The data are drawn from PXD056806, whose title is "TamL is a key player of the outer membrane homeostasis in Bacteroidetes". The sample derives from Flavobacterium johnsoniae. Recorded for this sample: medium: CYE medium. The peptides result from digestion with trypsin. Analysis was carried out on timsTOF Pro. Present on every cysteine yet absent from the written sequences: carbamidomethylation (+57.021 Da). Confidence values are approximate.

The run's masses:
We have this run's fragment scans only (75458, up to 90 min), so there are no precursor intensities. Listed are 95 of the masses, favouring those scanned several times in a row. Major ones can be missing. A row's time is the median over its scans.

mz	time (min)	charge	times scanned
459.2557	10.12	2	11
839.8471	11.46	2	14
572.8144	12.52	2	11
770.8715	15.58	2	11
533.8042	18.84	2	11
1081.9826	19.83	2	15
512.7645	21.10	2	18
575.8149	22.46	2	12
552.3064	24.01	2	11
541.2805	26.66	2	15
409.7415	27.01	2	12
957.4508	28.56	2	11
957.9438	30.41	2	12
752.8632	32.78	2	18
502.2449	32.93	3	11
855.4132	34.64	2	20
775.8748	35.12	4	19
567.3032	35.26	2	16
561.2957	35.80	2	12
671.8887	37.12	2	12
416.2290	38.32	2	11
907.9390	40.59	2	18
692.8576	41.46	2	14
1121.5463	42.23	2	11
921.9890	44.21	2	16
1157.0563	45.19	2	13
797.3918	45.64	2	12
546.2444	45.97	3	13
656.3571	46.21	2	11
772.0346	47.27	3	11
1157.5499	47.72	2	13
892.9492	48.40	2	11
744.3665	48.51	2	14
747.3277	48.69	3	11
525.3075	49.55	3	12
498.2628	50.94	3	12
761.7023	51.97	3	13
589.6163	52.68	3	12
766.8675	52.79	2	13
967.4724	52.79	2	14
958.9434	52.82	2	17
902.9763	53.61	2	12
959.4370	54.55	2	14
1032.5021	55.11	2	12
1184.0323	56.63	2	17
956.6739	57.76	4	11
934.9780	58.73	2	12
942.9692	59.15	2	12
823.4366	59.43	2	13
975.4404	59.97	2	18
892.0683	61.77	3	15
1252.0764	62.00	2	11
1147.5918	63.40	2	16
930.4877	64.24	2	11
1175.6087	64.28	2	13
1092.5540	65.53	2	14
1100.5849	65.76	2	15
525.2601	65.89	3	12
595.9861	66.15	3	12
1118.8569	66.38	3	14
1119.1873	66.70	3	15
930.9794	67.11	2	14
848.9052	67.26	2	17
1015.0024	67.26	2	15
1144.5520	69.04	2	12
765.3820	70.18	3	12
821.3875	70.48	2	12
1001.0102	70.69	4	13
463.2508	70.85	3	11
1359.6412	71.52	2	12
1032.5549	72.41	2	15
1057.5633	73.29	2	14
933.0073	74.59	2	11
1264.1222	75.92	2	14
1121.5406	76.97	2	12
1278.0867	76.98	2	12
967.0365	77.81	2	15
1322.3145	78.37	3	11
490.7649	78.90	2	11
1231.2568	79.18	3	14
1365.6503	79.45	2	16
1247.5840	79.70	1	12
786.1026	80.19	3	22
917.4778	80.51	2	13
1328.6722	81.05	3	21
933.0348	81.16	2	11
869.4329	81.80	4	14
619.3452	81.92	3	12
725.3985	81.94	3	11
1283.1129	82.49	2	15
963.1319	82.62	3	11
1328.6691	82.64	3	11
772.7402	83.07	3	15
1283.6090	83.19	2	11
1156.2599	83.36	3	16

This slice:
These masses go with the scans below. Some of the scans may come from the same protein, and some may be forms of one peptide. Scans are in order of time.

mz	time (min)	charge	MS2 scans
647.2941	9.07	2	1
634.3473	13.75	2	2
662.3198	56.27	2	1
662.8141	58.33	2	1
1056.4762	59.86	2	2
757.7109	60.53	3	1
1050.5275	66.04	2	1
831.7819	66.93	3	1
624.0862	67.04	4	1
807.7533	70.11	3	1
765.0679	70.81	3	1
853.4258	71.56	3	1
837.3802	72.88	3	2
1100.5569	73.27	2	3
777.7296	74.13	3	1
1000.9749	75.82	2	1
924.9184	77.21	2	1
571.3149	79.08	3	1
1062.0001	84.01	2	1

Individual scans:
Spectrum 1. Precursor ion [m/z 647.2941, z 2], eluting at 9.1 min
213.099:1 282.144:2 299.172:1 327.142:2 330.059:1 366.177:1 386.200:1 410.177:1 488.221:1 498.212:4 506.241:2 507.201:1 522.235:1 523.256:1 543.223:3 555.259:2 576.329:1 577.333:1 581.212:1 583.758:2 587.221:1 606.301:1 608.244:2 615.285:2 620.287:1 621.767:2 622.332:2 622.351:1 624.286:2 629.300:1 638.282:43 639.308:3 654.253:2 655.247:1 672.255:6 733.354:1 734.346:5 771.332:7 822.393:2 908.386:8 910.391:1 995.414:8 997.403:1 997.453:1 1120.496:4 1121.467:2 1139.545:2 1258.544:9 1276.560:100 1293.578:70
Matched peaks:
  213.099 y2
  327.142 y4
  543.223 y6
  672.255 y7
  771.332 y8
  908.386 y9
  995.414 y10
  498.212 y10(2+)
  299.172 b3
  386.200 b4
  523.256 b5
  622.332 b6
  654.253 y7-18
  282.144 b3-17
  506.241 b5-17
  733.354 b7-18
  734.346 b7-17
  1120.496 b12-18
  1121.467 b12-17
  638.282 prec-18(2+)
  1293.578 prec
  366.177 internal HVE
Interpretation: QGISHVESEGGGH, 99%
Protein: MFS transporter, FHS family, L-fucose permease (SAMN05444388_10234, A0A1M6XT79)

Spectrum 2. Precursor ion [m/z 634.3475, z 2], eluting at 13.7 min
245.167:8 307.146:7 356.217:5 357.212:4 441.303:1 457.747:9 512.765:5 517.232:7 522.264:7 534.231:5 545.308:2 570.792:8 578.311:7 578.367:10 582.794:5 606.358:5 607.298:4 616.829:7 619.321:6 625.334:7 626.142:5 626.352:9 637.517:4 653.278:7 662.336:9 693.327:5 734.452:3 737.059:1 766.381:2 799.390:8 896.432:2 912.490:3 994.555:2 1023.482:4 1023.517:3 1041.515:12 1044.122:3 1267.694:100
Matched peaks:
  662.336 y5
  799.390 y6
  1041.515 y8
  356.217 b3
  606.358 b5
  734.452 b6
  578.367 a5
  625.334 prec-18(2+)
Interpretation: LIELHKEEEK, 99%
Protein: Ribonuclease G (SAMN05444388_101402, A0A1M5GG77)

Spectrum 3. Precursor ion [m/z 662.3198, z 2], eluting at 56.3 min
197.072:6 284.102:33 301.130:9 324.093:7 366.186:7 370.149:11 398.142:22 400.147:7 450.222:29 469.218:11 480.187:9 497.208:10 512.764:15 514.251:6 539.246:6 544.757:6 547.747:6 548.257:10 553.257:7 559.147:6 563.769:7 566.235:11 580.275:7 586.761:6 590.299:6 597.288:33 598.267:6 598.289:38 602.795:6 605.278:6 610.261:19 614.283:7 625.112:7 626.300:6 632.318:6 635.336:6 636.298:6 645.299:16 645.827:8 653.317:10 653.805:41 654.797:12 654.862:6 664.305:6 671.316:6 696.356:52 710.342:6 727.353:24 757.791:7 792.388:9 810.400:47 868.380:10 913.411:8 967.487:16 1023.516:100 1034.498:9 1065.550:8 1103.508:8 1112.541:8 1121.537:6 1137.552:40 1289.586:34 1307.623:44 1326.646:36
Matched peaks:
  450.222 y4
  597.288 y5
  696.356 y6
  810.400 y7
  1023.516 y10
  1137.552 y11
  301.130 b2
  727.353 b7
  792.388 y7-18
  284.102 b2-17
  398.142 b4-17
  653.317 prec-18(2+)
  653.805 prec-17(2+)
Interpretation: WNGGVNVFDTSK, 99%
Protein: MFS transporter, FHS family, L-fucose permease (SAMN05444388_10234, A0A1M6XT79)

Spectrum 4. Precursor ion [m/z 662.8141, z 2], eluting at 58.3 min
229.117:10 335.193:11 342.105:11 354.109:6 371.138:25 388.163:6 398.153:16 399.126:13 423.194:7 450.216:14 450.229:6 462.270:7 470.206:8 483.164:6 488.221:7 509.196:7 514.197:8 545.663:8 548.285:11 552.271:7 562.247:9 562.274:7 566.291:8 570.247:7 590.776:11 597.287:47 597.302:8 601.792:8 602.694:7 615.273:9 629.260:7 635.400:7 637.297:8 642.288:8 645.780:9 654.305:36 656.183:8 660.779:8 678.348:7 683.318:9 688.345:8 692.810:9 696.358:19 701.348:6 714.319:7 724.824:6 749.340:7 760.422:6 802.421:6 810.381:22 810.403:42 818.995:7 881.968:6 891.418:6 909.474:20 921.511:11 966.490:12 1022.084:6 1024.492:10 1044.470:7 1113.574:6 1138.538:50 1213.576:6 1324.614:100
Compared with scan 3, this peptide measures about 0.99 Da heavier. The peaks in common include that scan's y4, y5, y6 and y7. Shifted by that mass: that scan's y11 to 1138.538.
Matched peaks:
  335.193 y3
  450.216 y4
  597.287 y5
  696.358 y6
  810.403 y7
  909.474 y8
  966.490 y9
  1138.538 y11
  629.260 b6
  678.348 y6-18
  342.105 b3-17
  398.153 b4-18
  399.126 b4-17
  654.305 prec-17(2+)
  1324.614 prec
Interpretation: WN(+0.98)GGVNVFDTSK, 90%
Protein: MFS transporter, FHS family, L-fucose permease (SAMN05444388_10234, A0A1M6XT79)

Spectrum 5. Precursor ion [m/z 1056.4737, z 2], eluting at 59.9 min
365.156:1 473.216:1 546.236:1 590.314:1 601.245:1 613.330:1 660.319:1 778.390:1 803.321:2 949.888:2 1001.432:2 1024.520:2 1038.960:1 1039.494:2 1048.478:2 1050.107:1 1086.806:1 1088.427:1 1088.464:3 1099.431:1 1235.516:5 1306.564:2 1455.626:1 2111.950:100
Matched peaks:
  601.245 y4
  1001.432 y8
  1088.464 y9
  1235.516 y10
  1306.564 y11
  546.236 b5
  2111.950 prec
Interpretation: LTDSEIFAFSQANSEHCR, 90%
Protein: Phosphoribosylformylglycinamidine synthase (purL, A5FAQ1)

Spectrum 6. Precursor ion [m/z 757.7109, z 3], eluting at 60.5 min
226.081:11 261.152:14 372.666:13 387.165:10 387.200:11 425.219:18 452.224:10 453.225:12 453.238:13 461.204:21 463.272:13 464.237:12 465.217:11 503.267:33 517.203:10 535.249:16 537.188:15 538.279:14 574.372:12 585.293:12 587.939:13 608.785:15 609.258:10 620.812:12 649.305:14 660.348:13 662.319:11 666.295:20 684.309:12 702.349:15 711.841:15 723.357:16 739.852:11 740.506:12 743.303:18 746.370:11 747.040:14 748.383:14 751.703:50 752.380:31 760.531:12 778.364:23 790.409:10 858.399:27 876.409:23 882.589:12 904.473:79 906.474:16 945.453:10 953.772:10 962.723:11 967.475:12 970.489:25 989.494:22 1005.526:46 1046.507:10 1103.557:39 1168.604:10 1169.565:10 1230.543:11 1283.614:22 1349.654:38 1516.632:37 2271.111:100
Matched peaks:
  660.348 y6
  904.473 y8
  1005.526 y9
  503.267 y9(2+)
  1168.604 y10
  535.249 b4
  649.305 b5
  876.409 b7
  989.494 b8
  1103.557 b9
  226.081 b2-18
  858.399 b7-18
  1349.654 b11-18
  751.703 prec-18(3+)
  453.225 internal FPAH
Interpretation: ENYKNQVLNYTFPAHFTGK, 90%
Protein: Phosphoribosylformylglycinamidine synthase (purL, A5FAQ1)

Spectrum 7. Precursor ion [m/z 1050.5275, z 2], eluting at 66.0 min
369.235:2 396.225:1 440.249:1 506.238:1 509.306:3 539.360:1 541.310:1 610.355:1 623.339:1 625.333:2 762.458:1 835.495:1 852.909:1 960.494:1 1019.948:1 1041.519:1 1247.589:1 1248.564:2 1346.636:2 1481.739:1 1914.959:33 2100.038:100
Matched peaks:
  1247.589 y10
  1346.636 y11
  852.909 y15(2+)
  1914.959 y17
  396.225 b4
  509.306 b5
  610.355 b6
  1041.519 prec-18(2+)
  2100.038 prec
Interpretation: GQPLITGSVLTFEHSENDR, 90%
Protein: Phosphoribosylformylglycinamidine synthase (purL, A5FAQ1)

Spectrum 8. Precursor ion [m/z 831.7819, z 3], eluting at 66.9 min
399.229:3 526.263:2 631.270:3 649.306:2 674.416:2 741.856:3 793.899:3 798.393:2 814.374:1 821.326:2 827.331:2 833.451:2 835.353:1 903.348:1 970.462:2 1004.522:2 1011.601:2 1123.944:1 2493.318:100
Matched peaks:
  1011.601 y9
  631.270 b5
  970.462 b8
  741.856 b13(2+)
  526.263 b9-18(2+)
  2493.318 prec
Interpretation: TREEDPNKVNGEIEAPILIIDK, 60%
Protein: Ribonuclease G (SAMN05444388_101402, A0A1M5GG77), if the peptide is right

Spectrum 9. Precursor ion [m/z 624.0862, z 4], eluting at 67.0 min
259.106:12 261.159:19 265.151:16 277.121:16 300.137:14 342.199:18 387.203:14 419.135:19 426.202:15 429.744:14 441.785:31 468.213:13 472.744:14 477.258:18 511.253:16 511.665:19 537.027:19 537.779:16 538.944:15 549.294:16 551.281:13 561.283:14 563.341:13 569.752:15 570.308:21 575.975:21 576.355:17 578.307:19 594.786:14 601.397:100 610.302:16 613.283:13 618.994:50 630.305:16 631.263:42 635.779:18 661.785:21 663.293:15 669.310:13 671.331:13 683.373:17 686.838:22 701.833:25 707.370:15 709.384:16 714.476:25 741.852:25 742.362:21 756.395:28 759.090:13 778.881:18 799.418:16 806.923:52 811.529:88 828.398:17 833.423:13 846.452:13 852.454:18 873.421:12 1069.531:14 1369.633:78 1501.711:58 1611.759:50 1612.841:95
Matched peaks:
  601.397 y5
  714.476 y6
  811.529 y7
  441.785 y8(2+)
  387.203 b3
  631.263 b5
  1069.531 b9
  1369.633 b12
  741.852 b13(2+)
  1611.759 b14
  342.199 internal IID
Interpretation: TREEDPNKVNGEIEAPILIIDK, 90%
Protein: Ribonuclease G (SAMN05444388_101402, A0A1M5GG77)

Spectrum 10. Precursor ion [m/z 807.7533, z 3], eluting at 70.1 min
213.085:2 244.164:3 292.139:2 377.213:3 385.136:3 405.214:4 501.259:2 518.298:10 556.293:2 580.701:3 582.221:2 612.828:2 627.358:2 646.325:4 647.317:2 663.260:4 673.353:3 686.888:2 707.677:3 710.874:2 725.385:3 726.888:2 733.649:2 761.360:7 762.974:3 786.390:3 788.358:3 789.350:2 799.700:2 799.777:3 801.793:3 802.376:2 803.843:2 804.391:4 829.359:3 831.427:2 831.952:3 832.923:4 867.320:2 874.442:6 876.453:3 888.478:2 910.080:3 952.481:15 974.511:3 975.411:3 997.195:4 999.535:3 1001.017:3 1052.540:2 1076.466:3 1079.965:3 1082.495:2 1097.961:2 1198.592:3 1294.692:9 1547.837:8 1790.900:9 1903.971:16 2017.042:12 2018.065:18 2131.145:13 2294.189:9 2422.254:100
Matched peaks:
  646.325 y6
  761.360 y7
  874.442 y8
  1294.692 y12
  831.427 y15(2+)
  1790.900 y16
  1903.971 y17
  952.481 y17(2+)
  2017.042 y18
  405.214 b4
  518.298 b5
  1198.592 b11
  1547.837 b14
  888.478 b16(2+)
Interpretation: GAYLIIEHTEALHVIDVNSGNR, 90%
Protein: Ribonuclease G (SAMN05444388_101402, A0A1M5GG77)

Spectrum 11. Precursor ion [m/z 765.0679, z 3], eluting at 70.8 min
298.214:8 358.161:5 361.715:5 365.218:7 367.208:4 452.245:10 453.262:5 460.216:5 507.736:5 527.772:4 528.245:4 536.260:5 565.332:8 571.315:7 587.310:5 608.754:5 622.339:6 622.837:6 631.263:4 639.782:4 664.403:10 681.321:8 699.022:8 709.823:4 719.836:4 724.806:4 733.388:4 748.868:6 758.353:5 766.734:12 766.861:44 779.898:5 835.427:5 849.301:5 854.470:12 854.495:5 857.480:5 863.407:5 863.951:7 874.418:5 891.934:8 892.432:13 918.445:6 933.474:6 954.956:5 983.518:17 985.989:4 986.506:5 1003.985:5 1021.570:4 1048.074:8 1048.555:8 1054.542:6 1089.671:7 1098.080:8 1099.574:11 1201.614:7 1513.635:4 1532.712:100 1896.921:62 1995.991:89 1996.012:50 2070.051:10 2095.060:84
Matched peaks:
  365.218 y3
  452.245 y4
  565.332 y5
  664.403 y6
  1021.570 y9
  891.934 y16(2+)
  1896.921 y17
  1995.991 y18
  2095.060 y19
  699.022 y19(3+)
  298.214 b3
  358.161 internal EEV
  892.432 y16(2+) isotope
Interpretation: VVVVNDNSTDKTEEVVLSFAK, 90%
Protein: Candidate beta-glycosyltransferase Glycosyltransferase family 2 (Fjoh_0448, A5FMT3)

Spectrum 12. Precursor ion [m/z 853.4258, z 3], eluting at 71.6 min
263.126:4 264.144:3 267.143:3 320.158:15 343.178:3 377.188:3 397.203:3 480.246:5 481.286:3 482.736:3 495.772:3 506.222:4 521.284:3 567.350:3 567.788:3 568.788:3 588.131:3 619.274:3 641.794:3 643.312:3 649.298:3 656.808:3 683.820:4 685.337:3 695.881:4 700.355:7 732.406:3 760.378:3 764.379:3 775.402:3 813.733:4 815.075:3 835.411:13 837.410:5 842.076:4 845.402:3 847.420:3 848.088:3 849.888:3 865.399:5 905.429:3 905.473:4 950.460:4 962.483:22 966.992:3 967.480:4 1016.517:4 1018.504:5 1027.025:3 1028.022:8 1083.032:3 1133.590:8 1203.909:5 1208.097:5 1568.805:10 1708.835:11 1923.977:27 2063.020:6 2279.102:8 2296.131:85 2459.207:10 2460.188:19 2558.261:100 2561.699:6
Matched peaks:
  397.203 y3
  764.379 y6
  835.411 y7
  1133.590 y10
  1568.805 y14
  905.473 y16(2+)
  1923.977 y17
  962.483 y17(2+)
  1027.025 y18(2+)
  2296.131 y20
  2459.207 y21
  320.158 b3
  656.808 b11(2+)
  1018.504 y18-17(2+)
  2279.102 y20-17
  847.420 prec-18(3+)
  2558.261 prec
Interpretation: VYGWENQIHNALGLQAHVMYSK, 99%
Protein: Lipid A deacylase LpxR family protein (SAMN05444388_111132, A0A1M5TH62)

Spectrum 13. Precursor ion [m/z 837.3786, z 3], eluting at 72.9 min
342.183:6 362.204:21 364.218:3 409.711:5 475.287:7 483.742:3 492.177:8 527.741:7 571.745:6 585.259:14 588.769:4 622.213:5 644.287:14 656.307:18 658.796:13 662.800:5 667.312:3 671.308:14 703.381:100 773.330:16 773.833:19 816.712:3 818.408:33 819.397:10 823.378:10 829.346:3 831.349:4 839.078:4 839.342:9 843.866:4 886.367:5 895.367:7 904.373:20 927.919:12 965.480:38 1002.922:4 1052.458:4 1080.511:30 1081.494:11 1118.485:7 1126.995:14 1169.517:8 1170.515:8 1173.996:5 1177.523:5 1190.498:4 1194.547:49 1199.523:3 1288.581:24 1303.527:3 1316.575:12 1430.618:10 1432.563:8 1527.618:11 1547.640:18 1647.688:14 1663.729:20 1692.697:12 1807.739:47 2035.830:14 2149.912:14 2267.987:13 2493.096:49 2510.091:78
Matched peaks:
  362.204 y3
  475.287 y4
  703.381 y6
  818.408 y7
  409.711 y7(2+)
  965.480 y8
  1080.511 y9
  1194.547 y10
  671.308 y11(2+)
  843.866 y14(2+)
  927.919 y16(2+)
  2267.987 y19
  656.307 b5
  527.741 b9(2+)
  1169.517 b10
  585.259 b10(2+)
  1316.575 b11
  658.796 b11(2+)
  1430.618 b12
  773.330 b13(2+)
  1692.697 b14
  1807.739 b15
  904.373 b15(2+)
  2035.830 b17
  1118.485 b19(2+)
  1177.523 y10-17
  588.769 y10-18(2+)
  662.800 y11-17(2+)
  1190.498 y20-17(2+)
  1527.618 b13-18
  895.367 b15-18(2+)
  1173.996 b20-17(2+)
  1288.581 a11
  342.183 internal PML
  773.833 b13(2+) isotope
  1170.515 b10 isotope
Interpretation: IEEFHPATEDFNDFDPMLSQK, 99%
Protein: Phosphoribosylformylglycinamidine synthase (purL, A5FAQ1)

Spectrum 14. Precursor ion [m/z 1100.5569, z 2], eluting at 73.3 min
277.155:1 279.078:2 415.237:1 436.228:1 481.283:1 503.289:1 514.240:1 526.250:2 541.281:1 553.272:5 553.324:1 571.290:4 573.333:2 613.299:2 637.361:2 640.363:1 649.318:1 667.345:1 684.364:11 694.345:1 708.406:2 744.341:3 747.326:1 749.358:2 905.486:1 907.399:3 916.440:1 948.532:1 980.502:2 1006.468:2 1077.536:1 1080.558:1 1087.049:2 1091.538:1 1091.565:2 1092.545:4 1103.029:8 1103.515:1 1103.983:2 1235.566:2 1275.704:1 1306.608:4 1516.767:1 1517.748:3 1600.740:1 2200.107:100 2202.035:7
Matched peaks:
  613.299 y5
  744.341 y6
  907.399 y7
  1006.468 y8
  1235.566 y11
  1306.608 y12
  1516.767 y14
  571.290 b7
  684.364 b8
  553.272 b7-18
  667.345 b8-17
  948.532 b11-17
  1275.704 b15-18
  1091.565 prec-18(2+)
  2200.107 prec
Interpretation: LAGGQGSLPLAGTAVYMTSYSR, 90%
Protein: Phosphoribosylformylglycinamidine synthase (purL, A5FAQ1)

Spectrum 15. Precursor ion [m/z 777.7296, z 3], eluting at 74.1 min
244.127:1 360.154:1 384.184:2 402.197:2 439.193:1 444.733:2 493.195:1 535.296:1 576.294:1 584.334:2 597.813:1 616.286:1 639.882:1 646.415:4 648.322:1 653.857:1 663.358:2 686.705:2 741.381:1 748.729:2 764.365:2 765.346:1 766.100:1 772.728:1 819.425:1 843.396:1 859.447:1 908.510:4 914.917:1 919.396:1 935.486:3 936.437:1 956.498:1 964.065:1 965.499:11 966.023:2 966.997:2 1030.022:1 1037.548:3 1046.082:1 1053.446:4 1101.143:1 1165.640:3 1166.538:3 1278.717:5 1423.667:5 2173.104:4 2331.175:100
Matched peaks:
  646.415 y6
  908.510 y8
  1037.548 y9
  1165.640 y10
  1278.717 y11
  859.447 y14(2+)
  965.499 y16(2+)
  2173.104 y18
  402.197 b4
  1053.446 b9
  1166.538 b10
  1423.667 b12
  843.396 b14(2+)
  936.437 b16(2+)
  956.498 y16-18(2+)
  384.184 b4-18
  2331.175 prec
  360.154 internal PDF
  765.346 internal PDFYEI
Interpretation: SADKPDFYEIKEFDSVISLK, 90%
Protein: Phosphoribosylformylglycinamidine synthase (purL, A5FAQ1)

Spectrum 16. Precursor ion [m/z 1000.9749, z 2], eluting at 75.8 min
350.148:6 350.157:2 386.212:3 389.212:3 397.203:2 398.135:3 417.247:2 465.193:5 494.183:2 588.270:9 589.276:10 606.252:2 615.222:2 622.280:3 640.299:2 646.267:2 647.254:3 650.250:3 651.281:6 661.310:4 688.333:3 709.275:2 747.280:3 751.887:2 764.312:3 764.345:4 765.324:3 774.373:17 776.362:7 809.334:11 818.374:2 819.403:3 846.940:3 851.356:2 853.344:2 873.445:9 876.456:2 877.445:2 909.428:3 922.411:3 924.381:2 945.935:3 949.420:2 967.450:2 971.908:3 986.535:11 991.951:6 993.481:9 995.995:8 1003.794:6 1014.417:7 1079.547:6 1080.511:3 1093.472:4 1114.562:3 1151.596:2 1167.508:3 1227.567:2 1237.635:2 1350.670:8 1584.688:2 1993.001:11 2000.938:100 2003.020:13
Matched peaks:
  417.247 y3
  661.310 y5
  909.428 y7
  1079.547 y9
  646.267 b8
  809.334 b9
  922.411 b10
  1584.688 b16
  949.420 y8-17
  991.951 prec-18(2+)
  2000.938 prec
Interpretation: LCGSGGGGYILGFTEDLER, 90%
Protein: Mevalonate kinase (SAMN05444388_101558, A0A1M5GTC4)

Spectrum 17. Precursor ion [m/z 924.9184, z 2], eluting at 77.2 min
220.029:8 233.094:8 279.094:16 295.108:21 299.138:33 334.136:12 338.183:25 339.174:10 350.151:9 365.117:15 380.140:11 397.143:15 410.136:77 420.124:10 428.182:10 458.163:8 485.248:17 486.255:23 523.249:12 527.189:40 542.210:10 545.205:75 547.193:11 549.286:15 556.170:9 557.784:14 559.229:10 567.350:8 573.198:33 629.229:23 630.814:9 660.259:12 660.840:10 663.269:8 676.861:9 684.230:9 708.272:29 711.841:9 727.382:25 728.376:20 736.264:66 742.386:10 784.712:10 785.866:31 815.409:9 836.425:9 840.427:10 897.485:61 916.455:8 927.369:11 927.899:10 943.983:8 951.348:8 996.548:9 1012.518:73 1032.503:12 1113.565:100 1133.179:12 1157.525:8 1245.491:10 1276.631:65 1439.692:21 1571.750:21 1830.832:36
Matched peaks:
  338.183 y2
  485.248 y3
  727.382 y5
  897.485 y7
  1012.518 y8
  1113.565 y9
  1276.631 y10
  1439.692 y11
  785.866 y12(2+)
  279.094 b2
  410.136 b3
  573.198 b4
  736.264 b5
  711.841 y11-17(2+)
  545.205 a4
  708.272 a5
  428.182 internal YYT
Interpretation: YDMYYTN(+0.98)GLELFYR, 90%
Protein: Lipid A deacylase LpxR family protein (SAMN05444388_111132, A0A1M5TH62)

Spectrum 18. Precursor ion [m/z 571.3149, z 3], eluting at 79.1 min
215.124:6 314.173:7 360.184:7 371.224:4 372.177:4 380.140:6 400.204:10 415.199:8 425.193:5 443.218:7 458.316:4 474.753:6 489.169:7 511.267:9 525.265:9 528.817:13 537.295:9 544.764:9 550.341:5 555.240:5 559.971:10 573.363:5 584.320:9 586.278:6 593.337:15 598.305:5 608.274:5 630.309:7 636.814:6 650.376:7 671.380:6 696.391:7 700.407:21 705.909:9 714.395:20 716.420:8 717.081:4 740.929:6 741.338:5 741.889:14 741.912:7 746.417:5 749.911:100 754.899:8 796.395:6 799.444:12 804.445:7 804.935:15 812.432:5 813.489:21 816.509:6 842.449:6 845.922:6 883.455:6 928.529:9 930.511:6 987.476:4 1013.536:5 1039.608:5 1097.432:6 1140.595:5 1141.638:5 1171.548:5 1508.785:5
Matched peaks:
  458.316 y4
  700.407 y6
  813.489 y7
  928.529 y8
  528.817 y9(2+)
  593.337 y10(2+)
  714.395 y12(2+)
  749.911 y13(2+)
  799.444 y14(2+)
  1140.595 b10
  1039.608 y9-17
  584.320 y10-18(2+)
  314.173 internal AEL
  372.177 internal ELE
  443.218 internal AELE
Interpretation: NVAELEKDLQNLLGR, 99%
Protein: Ribonuclease G (SAMN05444388_101402, A0A1M5GG77)

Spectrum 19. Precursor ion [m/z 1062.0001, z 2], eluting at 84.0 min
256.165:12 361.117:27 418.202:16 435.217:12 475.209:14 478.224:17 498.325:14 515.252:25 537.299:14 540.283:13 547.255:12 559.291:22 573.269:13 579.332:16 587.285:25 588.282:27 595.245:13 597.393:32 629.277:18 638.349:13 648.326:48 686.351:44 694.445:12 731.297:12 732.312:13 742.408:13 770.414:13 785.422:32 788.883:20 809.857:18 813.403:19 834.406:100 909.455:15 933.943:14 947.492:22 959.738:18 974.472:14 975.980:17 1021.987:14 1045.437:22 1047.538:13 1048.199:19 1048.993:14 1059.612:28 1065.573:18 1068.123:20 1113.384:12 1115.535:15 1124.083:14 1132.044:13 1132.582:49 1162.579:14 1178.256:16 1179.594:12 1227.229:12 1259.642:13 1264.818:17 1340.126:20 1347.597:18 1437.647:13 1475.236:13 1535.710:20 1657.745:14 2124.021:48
Matched peaks:
  418.202 y3
  515.252 y4
  1535.710 y13
  361.117 b4
  587.285 b6
  686.351 b7
  785.422 b8
  559.291 a6
Interpretation: DMGGIIVVDFIDMSNPENR picked at isotope +1, 60%
Protein: Ribonuclease G (SAMN05444388_101402, A0A1M5GG77), if the peptide is right

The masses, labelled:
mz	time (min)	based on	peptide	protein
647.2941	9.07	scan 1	QGISHVESEGGGH	MFS transporter, FHS family, L-fucose permease (A0A1M6XT79)
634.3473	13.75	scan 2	LIELHKEEEK	Ribonuclease G (A0A1M5GG77)
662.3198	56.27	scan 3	WNGGVNVFDTSK	MFS transporter, FHS family, L-fucose permease (A0A1M6XT79)
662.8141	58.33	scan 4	WN(+0.98)GGVNVFDTSK	MFS transporter, FHS family, L-fucose permease (A0A1M6XT79)
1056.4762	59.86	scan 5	LTDSEIFAFSQANSEHCR	purL
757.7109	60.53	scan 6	ENYKNQVLNYTFPAHFTGK	purL
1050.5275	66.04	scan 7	GQPLITGSVLTFEHSENDR	purL
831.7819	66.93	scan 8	TREEDPNKVNGEIEAPILIIDK (uncertain)	Ribonuclease G (A0A1M5GG77), if the peptide is right
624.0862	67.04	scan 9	TREEDPNKVNGEIEAPILIIDK	Ribonuclease G (A0A1M5GG77)
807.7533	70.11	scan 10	GAYLIIEHTEALHVIDVNSGNR	Ribonuclease G (A0A1M5GG77)
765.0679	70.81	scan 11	VVVVNDNSTDKTEEVVLSFAK	Candidate beta-glycosyltransferase Glycosyltransferase family 2 (A5FMT3)
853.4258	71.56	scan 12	VYGWENQIHNALGLQAHVMYSK	Lipid A deacylase LpxR family protein (A0A1M5TH62)
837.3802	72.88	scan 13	IEEFHPATEDFNDFDPMLSQK	purL
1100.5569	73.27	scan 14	LAGGQGSLPLAGTAVYMTSYSR	purL
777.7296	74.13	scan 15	SADKPDFYEIKEFDSVISLK	purL
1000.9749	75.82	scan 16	LCGSGGGGYILGFTEDLER	Mevalonate kinase (A0A1M5GTC4)
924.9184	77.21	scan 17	YDMYYTN(+0.98)GLELFYR	Lipid A deacylase LpxR family protein (A0A1M5TH62)
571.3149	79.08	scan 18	NVAELEKDLQNLLGR	Ribonuclease G (A0A1M5GG77)
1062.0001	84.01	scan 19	DMGGIIVVDFIDMSNPENR picked at isotope +1 (uncertain)	Ribonuclease G (A0A1M5GG77), if the peptide is right

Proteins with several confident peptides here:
- Scans 1, 3 and 4: 2 peptides of MFS transporter, FHS family, L-fucose permease (SAMN05444388_10234, A0A1M6XT79). These scans cover residues 286-297 and 476-488 of its 488 residues.
- Scans 2, 9, 10 and 18: 4 peptides of Ribonuclease G (SAMN05444388_101402, A0A1M5GG77). These scans cover residues 53-62, 226-240, 338-359 and 451-472 of its 543 residues. Scans 8 and 19 may belong here too.
- Scans 5, 6, 7, 13, 14 and 15: 6 peptides of Phosphoribosylformylglycinamidine synthase (purL, A5FAQ1). These scans cover residues 78-98, 152-169, 226-245, 273-294, 334-352 and 942-960 of its 1217 residues.
- Scans 12 and 17: 2 peptides of Lipid A deacylase LpxR family protein (SAMN05444388_111132, A0A1M5TH62). These scans cover residues 42-55 and 147-168 of its 319 residues.